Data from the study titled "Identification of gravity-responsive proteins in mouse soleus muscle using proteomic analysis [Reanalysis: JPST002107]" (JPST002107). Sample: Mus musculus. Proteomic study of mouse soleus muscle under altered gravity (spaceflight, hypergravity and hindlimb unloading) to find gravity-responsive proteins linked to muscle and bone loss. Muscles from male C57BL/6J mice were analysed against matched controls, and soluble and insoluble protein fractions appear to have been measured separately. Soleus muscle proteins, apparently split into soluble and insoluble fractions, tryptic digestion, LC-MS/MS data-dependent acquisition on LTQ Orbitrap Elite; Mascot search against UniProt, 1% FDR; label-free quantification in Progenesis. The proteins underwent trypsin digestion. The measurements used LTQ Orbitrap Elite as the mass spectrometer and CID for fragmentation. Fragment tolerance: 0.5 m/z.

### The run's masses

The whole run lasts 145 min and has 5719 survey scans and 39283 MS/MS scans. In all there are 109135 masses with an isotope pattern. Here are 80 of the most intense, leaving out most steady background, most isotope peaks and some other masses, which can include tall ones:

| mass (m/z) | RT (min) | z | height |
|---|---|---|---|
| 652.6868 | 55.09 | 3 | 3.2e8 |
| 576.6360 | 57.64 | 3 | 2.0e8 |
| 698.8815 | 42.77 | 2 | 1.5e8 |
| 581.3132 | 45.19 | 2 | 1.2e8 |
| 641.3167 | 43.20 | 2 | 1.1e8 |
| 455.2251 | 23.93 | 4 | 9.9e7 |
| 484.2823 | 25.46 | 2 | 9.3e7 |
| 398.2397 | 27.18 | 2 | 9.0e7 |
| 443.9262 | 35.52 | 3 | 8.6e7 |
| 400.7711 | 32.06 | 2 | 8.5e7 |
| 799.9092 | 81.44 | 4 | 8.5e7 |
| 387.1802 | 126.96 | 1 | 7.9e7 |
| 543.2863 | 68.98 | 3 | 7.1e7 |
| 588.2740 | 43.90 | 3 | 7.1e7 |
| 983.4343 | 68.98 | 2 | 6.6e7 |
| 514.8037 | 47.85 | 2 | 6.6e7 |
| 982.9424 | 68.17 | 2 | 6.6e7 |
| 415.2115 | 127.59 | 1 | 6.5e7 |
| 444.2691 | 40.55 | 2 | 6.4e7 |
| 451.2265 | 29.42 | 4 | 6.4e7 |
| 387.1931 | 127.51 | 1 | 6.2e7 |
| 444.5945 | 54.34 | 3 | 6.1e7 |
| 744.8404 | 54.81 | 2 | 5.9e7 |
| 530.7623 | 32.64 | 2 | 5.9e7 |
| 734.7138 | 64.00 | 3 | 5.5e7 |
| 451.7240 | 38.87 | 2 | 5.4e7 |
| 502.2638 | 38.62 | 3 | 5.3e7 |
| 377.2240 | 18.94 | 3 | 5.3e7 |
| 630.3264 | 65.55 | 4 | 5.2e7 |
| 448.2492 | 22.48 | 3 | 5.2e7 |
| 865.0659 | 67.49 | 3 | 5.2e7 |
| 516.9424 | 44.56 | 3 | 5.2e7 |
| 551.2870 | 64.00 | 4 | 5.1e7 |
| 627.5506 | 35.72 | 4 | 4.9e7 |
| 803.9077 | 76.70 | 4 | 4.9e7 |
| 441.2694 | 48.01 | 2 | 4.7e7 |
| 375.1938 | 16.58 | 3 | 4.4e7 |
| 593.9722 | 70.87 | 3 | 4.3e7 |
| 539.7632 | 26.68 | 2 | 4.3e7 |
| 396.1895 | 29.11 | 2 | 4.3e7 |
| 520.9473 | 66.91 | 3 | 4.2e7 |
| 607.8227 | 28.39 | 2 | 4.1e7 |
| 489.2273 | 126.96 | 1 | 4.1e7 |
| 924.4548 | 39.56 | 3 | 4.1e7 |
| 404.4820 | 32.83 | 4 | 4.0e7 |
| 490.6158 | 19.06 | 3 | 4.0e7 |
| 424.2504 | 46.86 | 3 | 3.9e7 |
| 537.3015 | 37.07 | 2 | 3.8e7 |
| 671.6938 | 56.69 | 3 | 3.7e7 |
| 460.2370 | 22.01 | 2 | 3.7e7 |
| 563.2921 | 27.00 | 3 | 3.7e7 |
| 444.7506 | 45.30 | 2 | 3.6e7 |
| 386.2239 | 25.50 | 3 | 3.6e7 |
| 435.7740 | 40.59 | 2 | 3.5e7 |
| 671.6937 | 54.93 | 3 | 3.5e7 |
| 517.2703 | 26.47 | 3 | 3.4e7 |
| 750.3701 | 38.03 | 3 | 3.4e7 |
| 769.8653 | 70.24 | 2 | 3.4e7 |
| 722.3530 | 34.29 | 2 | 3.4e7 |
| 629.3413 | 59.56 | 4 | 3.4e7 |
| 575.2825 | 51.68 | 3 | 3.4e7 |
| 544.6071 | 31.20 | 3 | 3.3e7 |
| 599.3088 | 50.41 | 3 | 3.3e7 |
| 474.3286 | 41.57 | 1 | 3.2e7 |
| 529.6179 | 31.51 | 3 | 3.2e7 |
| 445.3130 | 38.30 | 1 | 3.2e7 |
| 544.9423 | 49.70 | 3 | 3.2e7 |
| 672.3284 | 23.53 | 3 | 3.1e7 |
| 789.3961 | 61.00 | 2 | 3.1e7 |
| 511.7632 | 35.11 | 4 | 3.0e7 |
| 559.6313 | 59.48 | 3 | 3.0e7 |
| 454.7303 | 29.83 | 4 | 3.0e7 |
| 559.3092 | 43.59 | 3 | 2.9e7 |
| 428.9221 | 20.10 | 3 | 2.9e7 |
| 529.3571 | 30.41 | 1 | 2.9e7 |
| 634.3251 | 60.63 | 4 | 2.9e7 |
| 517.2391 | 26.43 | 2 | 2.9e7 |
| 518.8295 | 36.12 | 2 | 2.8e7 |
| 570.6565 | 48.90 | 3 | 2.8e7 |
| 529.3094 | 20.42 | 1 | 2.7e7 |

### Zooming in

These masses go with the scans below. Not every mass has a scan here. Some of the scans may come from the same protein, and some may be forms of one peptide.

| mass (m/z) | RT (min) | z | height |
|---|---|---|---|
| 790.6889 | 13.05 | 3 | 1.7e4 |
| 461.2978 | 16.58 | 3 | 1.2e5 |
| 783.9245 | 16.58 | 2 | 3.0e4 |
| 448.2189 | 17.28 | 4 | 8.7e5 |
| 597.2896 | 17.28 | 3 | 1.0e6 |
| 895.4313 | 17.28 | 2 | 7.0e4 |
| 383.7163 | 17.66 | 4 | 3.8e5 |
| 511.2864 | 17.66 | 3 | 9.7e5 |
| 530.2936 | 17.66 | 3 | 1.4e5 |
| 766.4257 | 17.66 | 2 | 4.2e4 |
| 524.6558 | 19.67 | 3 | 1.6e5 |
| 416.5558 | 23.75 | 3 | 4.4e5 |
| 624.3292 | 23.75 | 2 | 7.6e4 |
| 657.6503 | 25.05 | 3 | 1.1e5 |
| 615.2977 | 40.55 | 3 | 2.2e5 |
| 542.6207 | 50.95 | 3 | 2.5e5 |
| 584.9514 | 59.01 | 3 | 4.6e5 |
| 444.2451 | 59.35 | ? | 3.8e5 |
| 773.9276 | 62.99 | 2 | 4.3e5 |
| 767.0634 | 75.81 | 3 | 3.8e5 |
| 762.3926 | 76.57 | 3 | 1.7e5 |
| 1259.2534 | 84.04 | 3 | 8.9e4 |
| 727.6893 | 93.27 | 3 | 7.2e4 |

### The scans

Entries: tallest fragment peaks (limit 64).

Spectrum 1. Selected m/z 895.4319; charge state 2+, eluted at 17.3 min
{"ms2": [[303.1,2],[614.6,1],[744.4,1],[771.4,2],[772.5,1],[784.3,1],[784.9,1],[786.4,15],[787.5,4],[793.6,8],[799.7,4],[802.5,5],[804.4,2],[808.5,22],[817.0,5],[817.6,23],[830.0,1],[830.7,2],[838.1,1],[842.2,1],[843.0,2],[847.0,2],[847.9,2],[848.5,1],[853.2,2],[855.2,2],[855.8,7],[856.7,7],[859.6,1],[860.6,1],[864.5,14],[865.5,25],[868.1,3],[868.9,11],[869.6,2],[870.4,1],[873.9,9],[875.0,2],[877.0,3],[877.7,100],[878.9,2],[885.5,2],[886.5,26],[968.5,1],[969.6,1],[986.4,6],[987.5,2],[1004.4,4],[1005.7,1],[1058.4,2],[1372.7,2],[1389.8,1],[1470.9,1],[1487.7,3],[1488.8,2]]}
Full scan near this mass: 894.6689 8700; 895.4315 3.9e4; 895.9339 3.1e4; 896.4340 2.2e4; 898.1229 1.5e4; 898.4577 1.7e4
Leading candidate: GETGLRGDTGNTGRDGAR (0.90)
From: Collagen alpha-2(I) chain (Col1a2, Q01149)
Peaks accounted for: y3 (303.1); b8 (786.4); b8 13C (787.5); y16-H2O++ (793.6); y16++ (802.5); b17++ (808.5); precursor-H2O++ (886.5); y10-H2O (986.4); y10 (1004.4); b15 (1487.7); b15 13C (1488.8)

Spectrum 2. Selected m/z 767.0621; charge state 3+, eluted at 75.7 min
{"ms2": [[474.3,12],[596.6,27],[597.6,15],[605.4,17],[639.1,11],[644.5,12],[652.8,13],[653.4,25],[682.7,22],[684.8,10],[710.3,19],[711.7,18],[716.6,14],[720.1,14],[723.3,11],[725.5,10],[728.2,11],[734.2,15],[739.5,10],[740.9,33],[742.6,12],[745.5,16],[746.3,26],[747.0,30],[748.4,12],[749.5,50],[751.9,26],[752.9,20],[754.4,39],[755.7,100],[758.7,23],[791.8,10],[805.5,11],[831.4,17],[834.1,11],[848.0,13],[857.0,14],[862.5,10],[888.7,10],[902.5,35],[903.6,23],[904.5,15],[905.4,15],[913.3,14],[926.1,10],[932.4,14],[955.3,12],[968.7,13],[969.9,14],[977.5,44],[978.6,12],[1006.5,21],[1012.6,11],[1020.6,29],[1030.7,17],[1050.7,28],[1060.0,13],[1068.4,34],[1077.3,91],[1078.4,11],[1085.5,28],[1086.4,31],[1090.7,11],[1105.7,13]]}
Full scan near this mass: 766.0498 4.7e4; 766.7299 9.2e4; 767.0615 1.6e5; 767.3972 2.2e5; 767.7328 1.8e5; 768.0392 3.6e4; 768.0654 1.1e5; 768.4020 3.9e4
Leading candidate: KAYELQSDAVYKADLEWLR selected as M+1 (0.85)
From: Nebulin (Neb, A0A571BF58)
Peaks accounted for: y3 (474.3); b5 (605.4); y11++ (682.7); y5 (716.6); y6 (831.4); y7 (902.5); y7 13C (903.6); y16++ (968.7); b9 (1006.5); y8 (1030.7); y18++ (1085.5); b10 (1105.7)

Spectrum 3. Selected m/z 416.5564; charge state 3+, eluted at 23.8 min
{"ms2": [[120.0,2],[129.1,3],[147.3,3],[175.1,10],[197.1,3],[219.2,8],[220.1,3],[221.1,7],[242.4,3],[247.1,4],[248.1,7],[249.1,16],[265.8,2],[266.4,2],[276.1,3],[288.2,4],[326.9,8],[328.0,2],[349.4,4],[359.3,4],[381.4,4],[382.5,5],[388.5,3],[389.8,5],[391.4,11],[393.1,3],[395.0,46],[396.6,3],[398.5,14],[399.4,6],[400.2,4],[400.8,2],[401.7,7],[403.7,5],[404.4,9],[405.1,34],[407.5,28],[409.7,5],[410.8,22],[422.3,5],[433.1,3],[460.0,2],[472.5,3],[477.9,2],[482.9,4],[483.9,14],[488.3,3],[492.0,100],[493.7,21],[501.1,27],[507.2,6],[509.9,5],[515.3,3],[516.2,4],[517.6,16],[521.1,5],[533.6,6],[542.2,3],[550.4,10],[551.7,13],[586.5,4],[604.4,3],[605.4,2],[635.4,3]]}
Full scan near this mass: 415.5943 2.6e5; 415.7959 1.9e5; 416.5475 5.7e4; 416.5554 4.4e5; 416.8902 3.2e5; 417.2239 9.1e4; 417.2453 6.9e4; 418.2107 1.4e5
Leading candidate: QHPSTFQFKK (0.98)
From: Nebulin (Neb, A0A571BF58)
Peaks accounted for: immonium F (120.0); b2-NH3 (249.1); precursor-H2O+++ (410.8); y3 (422.3); y8++ (492.0); y4 (550.4)

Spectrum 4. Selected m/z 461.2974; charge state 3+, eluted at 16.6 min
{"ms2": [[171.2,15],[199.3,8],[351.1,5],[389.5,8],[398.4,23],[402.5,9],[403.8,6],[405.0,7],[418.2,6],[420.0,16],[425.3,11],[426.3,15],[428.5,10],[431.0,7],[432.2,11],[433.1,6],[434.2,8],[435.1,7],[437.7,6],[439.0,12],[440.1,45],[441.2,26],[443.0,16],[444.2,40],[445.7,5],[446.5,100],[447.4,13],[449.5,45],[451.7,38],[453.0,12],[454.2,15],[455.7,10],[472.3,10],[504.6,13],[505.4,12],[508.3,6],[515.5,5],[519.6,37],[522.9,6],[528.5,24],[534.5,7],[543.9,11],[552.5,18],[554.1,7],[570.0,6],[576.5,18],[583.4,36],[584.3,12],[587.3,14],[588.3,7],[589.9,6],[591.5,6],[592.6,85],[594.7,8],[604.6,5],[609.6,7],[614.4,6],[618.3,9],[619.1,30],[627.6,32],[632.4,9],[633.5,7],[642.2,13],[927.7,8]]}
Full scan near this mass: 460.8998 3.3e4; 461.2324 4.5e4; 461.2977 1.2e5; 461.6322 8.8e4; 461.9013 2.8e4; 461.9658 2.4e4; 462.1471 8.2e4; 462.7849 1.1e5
Leading candidate: VVKKPVVEKVEK (0.99)
From: Titin (Ttn, A2ASS6)
Peaks accounted for: a2 (171.2); b2 (199.3); y11+++ (428.5); b8++ (440.1); b9++ (504.6); y9++ (528.5); b5-H2O (534.5); b5 (552.5); b10++ (554.1); y10++ (592.6); y5-H2O (614.4); b11++ (618.3); y5 (632.4); y11++ (642.2); y8 (927.7)

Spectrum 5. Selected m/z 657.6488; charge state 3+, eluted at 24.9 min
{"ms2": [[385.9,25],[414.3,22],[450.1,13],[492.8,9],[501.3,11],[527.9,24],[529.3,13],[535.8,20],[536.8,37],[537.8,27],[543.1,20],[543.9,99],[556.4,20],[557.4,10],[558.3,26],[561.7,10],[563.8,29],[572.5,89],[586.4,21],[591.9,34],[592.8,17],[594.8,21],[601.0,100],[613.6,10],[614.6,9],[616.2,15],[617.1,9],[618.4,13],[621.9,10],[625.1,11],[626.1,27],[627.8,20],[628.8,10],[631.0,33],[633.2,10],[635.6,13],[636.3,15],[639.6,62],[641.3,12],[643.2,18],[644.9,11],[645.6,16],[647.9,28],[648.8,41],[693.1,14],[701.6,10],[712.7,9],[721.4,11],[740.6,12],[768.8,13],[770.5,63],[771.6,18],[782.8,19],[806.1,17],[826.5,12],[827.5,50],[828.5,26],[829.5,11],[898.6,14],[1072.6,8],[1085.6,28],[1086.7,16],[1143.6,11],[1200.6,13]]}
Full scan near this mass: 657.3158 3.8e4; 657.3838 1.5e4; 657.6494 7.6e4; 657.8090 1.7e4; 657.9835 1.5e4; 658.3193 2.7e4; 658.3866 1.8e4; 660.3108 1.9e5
Leading candidate: [Carbamyl]-EQIEQVC[Carbamidomethyl]AAQQGEPRGK (0.35)
From: DNA repair protein REV1 (Rev1, Q920Q2), if the peptide is right
Peaks accounted for: b3 (414.3); b8++ (501.3); b9++ (536.8); b4 (543.1); y5 (586.4); b10-H2O++ (591.9); b10++ (601.0); b6 (770.5); b9 (1072.6); b10 (1200.6)

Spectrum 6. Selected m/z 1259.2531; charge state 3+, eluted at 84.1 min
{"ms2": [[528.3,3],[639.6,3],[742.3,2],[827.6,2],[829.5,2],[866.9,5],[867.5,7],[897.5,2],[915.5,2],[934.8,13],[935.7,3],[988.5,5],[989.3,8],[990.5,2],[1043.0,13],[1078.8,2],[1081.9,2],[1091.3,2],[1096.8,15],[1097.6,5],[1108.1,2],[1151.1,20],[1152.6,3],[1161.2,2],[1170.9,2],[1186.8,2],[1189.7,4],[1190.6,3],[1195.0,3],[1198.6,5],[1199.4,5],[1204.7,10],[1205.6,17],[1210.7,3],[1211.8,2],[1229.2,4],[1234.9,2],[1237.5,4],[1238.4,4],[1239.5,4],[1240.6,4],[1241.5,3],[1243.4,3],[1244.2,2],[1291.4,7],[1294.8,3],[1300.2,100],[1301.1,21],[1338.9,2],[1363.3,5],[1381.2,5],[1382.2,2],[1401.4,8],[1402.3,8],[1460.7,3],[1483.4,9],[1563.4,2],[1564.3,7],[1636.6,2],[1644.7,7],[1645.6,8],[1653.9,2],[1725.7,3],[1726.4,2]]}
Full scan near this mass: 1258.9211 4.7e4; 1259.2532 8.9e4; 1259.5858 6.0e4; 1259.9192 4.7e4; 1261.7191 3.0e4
Leading candidate: GRDGVDGPM[Oxidation]GPPGPPGSPGPPGSPAPPGLTGN[Deamidated]FAAQYSDK selected as M+2 (0.35); alternatively GRDGVDGPM[Oxidation]GPPGPPGSPGPPGSPAPPGLTGNFAAQ[Deamidated]YSDK selected as M+2 (0.10)
From: Collagen alpha-2(I) chain (Col1a2, Q01149), if the peptide is right
Peaks accounted for, taking the likeliest candidate: b11++ (528.3); y20++ (988.5); b12 (1152.6); b16 (1460.7); b18 (1644.7); y35++ (1645.6)

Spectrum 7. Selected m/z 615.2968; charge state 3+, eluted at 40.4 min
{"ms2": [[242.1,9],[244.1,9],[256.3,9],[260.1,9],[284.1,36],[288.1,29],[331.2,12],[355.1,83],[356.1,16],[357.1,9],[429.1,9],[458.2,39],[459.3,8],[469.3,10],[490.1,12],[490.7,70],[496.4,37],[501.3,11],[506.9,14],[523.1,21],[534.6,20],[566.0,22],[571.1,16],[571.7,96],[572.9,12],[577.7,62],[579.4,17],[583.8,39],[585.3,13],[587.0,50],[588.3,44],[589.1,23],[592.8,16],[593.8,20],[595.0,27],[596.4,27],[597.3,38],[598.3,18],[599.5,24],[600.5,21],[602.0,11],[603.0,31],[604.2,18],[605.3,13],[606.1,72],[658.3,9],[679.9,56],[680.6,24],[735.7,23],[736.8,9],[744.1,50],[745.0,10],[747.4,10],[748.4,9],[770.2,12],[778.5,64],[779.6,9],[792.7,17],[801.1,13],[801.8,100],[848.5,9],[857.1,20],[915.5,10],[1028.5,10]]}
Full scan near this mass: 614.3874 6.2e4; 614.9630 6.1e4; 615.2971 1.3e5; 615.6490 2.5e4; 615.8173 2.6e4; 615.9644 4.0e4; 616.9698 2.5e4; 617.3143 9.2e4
Leading candidate: [Carbamyl]-AQDQGEKENPMRELR (0.80)
From: Large ribosomal subunit protein uL5 (Rpl11, Q9CXW4), if the peptide is right
Peaks accounted for: y2 (288.1); y7++ (458.2); y12+++ (496.4); y8++ (523.1); b10++ (571.1); y14+++ (577.7); y9++ (587.0); y11++ (679.9); y12++ (744.1); y13++ (801.8); y7 (915.5)

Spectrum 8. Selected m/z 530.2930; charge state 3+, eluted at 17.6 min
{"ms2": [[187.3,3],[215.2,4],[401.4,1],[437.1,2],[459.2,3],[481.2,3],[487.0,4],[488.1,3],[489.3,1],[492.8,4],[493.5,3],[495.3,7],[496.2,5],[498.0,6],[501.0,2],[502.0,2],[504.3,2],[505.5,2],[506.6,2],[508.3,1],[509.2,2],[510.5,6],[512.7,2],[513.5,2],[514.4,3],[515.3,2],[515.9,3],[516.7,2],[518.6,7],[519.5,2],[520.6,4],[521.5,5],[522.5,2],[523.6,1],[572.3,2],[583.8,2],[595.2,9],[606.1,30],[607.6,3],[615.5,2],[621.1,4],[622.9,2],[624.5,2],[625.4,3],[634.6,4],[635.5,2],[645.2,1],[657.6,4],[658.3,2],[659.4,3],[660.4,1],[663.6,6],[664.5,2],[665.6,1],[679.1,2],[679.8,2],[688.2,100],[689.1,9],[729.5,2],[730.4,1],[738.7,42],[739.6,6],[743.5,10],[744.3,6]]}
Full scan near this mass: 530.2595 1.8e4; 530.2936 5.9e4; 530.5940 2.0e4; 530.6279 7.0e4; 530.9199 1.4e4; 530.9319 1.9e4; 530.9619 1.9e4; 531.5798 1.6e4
Leading candidate: ITGEITTKQEQK[Carbamidomethyl]R (0.50); alternatively ITGEITTKQE[Carbamidomethyl]QKR (0.10); alternatively ITGEITTK[Carbamidomethyl]QEQKR (0.05)
Localization is not certain.
From: Titin (Ttn, A2ASS6), if the peptide is right
Peaks accounted for, taking the likeliest candidate: b2 (215.2); y9++ (595.2); y10++ (659.4); y11++ (688.2); y12++ (738.7)

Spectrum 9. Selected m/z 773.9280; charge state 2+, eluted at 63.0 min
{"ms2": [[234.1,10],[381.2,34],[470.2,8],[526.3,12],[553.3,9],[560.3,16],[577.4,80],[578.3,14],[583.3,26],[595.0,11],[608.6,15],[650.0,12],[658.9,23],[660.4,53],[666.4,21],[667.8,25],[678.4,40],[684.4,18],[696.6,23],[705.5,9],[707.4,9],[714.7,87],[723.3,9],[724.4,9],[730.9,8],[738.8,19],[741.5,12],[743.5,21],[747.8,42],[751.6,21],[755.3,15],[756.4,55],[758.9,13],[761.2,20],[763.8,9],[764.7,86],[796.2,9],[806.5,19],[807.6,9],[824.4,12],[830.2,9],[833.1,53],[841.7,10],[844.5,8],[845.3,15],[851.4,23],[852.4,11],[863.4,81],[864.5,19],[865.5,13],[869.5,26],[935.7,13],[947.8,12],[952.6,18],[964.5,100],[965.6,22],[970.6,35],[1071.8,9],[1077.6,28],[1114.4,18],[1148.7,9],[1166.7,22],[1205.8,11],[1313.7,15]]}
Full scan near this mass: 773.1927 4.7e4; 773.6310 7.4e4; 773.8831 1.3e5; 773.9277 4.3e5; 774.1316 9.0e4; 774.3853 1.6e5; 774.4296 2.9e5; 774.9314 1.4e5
Leading candidate: VLEQLTGQTPVFSK (0.99)
From: Large ribosomal subunit protein uL5 (Rpl11, Q9CXW4)
Peaks accounted for: y2 (234.1); y3 (381.2); b4 (470.2); y5-NH3 (560.3); y5 (577.4); y5 13C (578.3); b5 (583.3); y6-H2O (660.4); b6-H2O (666.4); y6 (678.4); b6 (684.4); b7-NH3 or y13++ (724.4); b7 (741.5); precursor-H2O++ (764.7); y7 (806.5); y7 13C (807.6); b8-H2O (851.4); b8-H2O 13C (852.4); y8 (863.4); y8 13C (864.5); b8 (869.5); b9-H2O (952.6); y9 (964.5); y9 13C (965.6); b9 (970.6); y10 (1077.6); b11-H2O (1148.7); b11 (1166.7); y11 (1205.8); b12 (1313.7)

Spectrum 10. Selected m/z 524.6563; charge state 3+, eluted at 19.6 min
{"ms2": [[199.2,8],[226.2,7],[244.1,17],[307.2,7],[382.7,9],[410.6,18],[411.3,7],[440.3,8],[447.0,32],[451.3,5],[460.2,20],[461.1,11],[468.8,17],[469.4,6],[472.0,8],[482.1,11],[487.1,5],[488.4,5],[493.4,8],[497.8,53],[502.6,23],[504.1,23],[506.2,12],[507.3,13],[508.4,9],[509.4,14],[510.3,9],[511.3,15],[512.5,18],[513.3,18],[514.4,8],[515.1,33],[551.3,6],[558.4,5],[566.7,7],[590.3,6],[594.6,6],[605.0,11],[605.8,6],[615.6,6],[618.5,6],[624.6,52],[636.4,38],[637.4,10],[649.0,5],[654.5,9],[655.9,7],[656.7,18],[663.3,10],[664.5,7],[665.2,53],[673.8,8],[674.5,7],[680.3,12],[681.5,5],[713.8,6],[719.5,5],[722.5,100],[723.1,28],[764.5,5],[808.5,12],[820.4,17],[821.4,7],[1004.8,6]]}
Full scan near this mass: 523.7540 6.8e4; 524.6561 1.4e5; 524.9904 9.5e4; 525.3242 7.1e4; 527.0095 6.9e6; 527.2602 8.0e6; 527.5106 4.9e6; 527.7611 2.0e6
Leading candidate: KPVPEEKKPVPVPK (0.99)
From: Titin (Ttn, A2ASS6)
Peaks accounted for: y2 (244.1); b3-H2O (307.2); y7++ (382.7); b11+++ or y11-H2O+++ (410.6); y4 (440.3); y8++ (447.0); b8++ (468.8); y13+++ (482.1); y9++ (511.3); b5 (551.3); y11++ (624.6); y6 (636.4); y6 13C (637.4); b6-NH3 (663.3); b12++ (665.2); y12++ (673.8); b6 (680.3); y13++ (722.5); y7 (764.5); b7 (808.5)

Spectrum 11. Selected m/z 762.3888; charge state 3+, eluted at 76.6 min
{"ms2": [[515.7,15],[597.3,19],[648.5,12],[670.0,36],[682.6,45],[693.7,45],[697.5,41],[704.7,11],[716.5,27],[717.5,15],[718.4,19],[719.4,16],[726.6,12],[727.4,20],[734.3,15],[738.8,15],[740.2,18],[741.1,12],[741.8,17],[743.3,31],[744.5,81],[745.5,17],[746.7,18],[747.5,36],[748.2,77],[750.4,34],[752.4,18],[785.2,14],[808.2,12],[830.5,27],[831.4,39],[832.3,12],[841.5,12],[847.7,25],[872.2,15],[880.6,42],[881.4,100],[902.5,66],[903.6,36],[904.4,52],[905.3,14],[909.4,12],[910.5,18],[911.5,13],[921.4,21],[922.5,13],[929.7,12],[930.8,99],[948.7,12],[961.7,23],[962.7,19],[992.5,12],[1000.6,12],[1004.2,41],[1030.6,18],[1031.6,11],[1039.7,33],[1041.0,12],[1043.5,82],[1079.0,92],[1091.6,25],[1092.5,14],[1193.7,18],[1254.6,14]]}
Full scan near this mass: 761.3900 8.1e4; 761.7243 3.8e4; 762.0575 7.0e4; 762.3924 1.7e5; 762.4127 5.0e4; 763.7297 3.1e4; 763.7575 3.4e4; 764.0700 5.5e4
Leading candidate: KAYDLQSDAVYKADLEWLR selected as M+1 (0.75); alternatively KAYDLQ[Deamidated]SDAVYKADLEWLR (0.05)
The extra dalton could be deamidation or an isotope peak.
From: Nebulin (Neb, A0A571BF58), if the peptide is right
Peaks accounted for, taking the likeliest candidate: y9++ or y15-H2O+++ (597.3); y11++ (682.6); y5 (716.5); y5 13C (717.5); b13++ (727.4); y12++ (740.2); b14++ (785.2); y6 (831.4); y6 13C (832.3); b15++ (841.5); y14++ (847.7); y7 (902.5); y7 13C (903.6); y15++ (904.4); b8 (921.4); b8 13C (922.5); y16++ (961.7); b9 (992.5); y8 (1030.6); y8 13C (1031.6); y17++ (1043.5); y18++ (1079.0); b10 (1091.6); b10 13C (1092.5); y9 (1193.7); b11 (1254.6)

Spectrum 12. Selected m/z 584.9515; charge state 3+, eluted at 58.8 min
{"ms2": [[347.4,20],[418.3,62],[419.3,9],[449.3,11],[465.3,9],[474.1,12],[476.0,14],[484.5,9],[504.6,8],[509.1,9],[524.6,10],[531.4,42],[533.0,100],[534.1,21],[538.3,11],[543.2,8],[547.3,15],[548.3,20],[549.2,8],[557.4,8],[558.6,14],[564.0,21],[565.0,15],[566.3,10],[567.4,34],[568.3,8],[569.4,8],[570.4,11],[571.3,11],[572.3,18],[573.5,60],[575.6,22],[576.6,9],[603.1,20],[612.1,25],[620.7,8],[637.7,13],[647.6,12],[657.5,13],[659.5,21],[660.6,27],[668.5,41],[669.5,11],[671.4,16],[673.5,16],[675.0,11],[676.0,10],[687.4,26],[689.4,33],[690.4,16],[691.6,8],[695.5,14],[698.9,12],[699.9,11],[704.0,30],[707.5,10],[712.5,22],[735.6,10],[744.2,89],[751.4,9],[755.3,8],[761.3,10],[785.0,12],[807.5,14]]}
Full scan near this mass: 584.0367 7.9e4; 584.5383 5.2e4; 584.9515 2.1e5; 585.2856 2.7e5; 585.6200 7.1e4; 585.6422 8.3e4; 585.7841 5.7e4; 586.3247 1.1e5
Leading candidate: GKWSETPC[Carbamidomethyl]FEIATAR (0.99)
From: Nebulin (Neb, A0A571BF58)
Peaks accounted for: y4 (418.3); y4 13C (419.3); y8++ (484.5); y5 (531.4); y9++ (533.0); b9++ (547.3); b10++ (612.1); b11++ (668.5); b6 (689.4); b6 13C (690.4); b12++ (704.0); y7 (807.5)

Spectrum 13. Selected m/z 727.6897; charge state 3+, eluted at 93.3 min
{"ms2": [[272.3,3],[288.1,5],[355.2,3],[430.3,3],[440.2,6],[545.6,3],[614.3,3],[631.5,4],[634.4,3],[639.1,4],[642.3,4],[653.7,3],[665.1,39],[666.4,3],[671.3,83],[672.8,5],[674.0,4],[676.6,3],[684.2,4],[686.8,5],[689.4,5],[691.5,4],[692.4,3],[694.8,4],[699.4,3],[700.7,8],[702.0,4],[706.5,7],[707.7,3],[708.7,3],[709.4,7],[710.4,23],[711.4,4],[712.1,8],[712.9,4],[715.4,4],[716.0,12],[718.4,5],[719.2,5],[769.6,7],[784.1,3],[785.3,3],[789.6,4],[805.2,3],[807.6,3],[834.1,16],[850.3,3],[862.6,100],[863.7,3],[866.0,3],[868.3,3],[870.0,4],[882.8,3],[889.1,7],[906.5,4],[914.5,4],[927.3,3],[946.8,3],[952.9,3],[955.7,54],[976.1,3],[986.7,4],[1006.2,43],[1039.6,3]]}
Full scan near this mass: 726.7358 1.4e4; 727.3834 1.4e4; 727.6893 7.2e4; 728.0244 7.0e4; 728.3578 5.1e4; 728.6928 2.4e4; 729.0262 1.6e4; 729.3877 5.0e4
Leading candidate: GITWGEDTLMEYLENPK[Carbamidomethyl]K (0.10); alternatively GITWGEDTLM[Carbamidomethyl]EYLENPKK (0.10); alternatively GITWGEDTLMEYLE[Carbamidomethyl]NPKK (0.05)
Localization is not certain.
From: Cytochrome c, somatic (Cycs, P62897), if the peptide is right
Peaks accounted for, taking the likeliest candidate: y16-H2O+++ (665.1); y16+++ (671.3); y6 (785.3); y13++ (834.1); y14++ (862.6); y15++ (955.7); y16++ (1006.2)

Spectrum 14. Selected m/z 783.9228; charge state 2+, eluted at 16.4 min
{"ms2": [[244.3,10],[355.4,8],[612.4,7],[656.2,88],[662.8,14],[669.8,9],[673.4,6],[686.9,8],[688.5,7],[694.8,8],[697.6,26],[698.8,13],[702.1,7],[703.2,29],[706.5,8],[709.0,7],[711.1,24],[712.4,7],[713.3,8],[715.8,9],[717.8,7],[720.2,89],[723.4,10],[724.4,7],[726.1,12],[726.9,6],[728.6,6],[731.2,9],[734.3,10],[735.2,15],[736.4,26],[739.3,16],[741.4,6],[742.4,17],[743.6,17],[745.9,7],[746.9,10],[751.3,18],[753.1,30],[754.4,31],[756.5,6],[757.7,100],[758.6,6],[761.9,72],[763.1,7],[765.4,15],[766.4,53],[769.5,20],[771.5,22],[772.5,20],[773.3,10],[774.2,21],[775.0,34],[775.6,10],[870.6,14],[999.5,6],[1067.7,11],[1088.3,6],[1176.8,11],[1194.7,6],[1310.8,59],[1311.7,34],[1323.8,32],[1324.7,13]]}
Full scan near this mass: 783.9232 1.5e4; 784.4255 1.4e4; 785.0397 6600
Leading candidate: KKPEEEEPKVEPK (0.99)
From: Titin (Ttn, A2ASS6)
Peaks accounted for: y2 (244.3); y3-H2O (355.4); b5 (612.4); y11++ (656.2); y6 (697.6); y6 13C (698.8); b12++ or y12-H2O++ (711.1); y12++ (720.2); b6-H2O (723.4); b6 (741.4); precursor-H2O++ (775.0); b7 (870.6); y9-NH3 or a9 (1067.7); b10-H2O (1176.8); b10 (1194.7); y11 (1310.8); y11 13C (1311.7); b11 (1323.8); b11 13C (1324.7)

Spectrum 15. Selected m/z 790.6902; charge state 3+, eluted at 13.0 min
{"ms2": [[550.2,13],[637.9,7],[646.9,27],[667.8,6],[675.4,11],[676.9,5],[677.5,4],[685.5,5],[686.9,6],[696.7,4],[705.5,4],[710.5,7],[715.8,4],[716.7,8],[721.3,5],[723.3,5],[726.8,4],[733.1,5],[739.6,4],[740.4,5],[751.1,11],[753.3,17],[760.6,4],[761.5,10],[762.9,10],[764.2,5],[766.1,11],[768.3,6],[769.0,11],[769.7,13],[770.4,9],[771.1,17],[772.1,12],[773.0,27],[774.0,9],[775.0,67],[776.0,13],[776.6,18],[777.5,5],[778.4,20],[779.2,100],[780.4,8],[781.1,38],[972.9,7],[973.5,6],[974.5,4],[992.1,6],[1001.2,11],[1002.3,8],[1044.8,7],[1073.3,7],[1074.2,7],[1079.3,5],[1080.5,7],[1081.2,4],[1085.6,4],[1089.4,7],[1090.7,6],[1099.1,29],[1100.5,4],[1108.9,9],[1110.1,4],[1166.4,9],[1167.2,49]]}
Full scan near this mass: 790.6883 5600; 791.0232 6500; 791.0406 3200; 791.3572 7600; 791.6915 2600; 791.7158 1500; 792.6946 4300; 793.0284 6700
Leading candidate: unknown

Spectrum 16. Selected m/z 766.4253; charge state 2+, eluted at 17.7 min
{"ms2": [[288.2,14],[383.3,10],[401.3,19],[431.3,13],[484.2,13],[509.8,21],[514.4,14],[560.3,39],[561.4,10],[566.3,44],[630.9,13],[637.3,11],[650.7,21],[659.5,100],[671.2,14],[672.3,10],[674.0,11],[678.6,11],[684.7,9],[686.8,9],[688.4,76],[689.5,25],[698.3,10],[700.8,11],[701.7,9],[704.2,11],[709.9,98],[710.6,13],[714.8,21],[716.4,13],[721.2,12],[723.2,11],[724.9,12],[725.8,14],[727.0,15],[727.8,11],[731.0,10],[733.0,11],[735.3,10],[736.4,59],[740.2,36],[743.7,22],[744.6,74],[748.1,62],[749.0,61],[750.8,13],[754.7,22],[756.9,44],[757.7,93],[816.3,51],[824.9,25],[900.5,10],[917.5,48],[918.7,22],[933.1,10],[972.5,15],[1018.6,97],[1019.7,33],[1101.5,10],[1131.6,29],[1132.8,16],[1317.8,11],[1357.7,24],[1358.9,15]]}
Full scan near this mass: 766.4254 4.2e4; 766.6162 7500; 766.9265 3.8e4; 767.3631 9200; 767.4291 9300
Leading candidate: ITGEITTKQEQKR (0.99)
From: Titin (Ttn, A2ASS6)
Peaks accounted for: b4-H2O (383.3); b4 (401.3); y3 (431.3); y8++ (509.8); b5 (514.4); y4 (560.3); y4 13C (561.4); y9++ (566.3); y10++ (630.9); y11++ (659.5); y5 (688.4); y5 13C (689.5); b7-H2O (698.3); y12++ (709.9); b7 (716.4); precursor-H2O++ (757.7); y6 (816.3); y7-NH3 (900.5); y7 (917.5); y7 13C (918.7); b9 (972.5); y8 (1018.6); y8 13C (1019.7); b10 (1101.5); y9 (1131.6); y9 13C (1132.8); y11 (1317.8); b12 (1357.7); b12 13C (1358.9)

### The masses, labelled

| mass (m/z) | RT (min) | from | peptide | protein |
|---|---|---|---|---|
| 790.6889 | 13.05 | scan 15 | unknown | - |
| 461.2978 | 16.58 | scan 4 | VVKKPVVEKVEK | Ttn |
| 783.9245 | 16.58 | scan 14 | KKPEEEEPKVEPK | Ttn |
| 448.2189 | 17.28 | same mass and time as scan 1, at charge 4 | GETGLRGDTGNTGRDGAR | Col1a2 |
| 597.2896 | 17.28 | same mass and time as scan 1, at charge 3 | GETGLRGDTGNTGRDGAR | Col1a2 |
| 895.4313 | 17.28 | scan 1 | GETGLRGDTGNTGRDGAR | Col1a2 |
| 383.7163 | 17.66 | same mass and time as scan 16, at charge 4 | ITGEITTKQEQKR | Ttn |
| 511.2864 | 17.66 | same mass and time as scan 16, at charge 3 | ITGEITTKQEQKR | Ttn |
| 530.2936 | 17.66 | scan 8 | ITGEITTKQEQK[Carbamidomethyl]R (uncertain) | Ttn, if the peptide is right |
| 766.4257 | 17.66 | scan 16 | ITGEITTKQEQKR | Ttn |
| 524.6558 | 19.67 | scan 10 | KPVPEEKKPVPVPK | Ttn |
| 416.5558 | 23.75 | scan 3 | QHPSTFQFKK | Neb |
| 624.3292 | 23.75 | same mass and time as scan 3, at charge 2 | QHPSTFQFKK | Neb |
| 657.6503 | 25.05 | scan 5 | [Carbamyl]-EQIEQVC[Carbamidomethyl]AAQQGEPRGK (only a guess) | Rev1, if the peptide is right |
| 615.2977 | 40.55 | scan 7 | [Carbamyl]-AQDQGEKENPMRELR (uncertain) | Rpl11, if the peptide is right |
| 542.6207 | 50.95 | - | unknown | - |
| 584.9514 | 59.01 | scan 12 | GKWSETPC[Carbamidomethyl]FEIATAR | Neb |
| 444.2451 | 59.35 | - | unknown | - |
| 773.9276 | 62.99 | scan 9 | VLEQLTGQTPVFSK | Rpl11 |
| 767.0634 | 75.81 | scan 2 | KAYELQSDAVYKADLEWLR selected as M+1 | Neb |
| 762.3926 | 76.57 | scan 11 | KAYDLQSDAVYKADLEWLR selected as M+1 (uncertain) | Neb, if the peptide is right |
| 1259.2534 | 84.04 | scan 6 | GRDGVDGPM[Oxidation]GPPGPPGSPGPPGSPAPPGLTGN[Deamidated]FAAQYSDK selected as M+2 (only a guess) | Col1a2, if the peptide is right |
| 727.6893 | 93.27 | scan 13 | GITWGEDTLMEYLENPK[Carbamidomethyl]K (only a guess) | Cycs, if the peptide is right |

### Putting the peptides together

- Scans 2, 3 and 12: 3 peptides of Nebulin (Neb, A0A571BF58). These scans cover residues 282-296, 2201-2210 and 4826-4844 of its 7523 residues. Scan 11 may belong here too.
- Scans 4, 10, 14 and 16: 4 peptides of Titin (Ttn, A2ASS6). These scans cover residues 538-550, 10066-10077, 10860-10873 and 12746-12758 of its 35213 residues. Scan 8 may belong here too.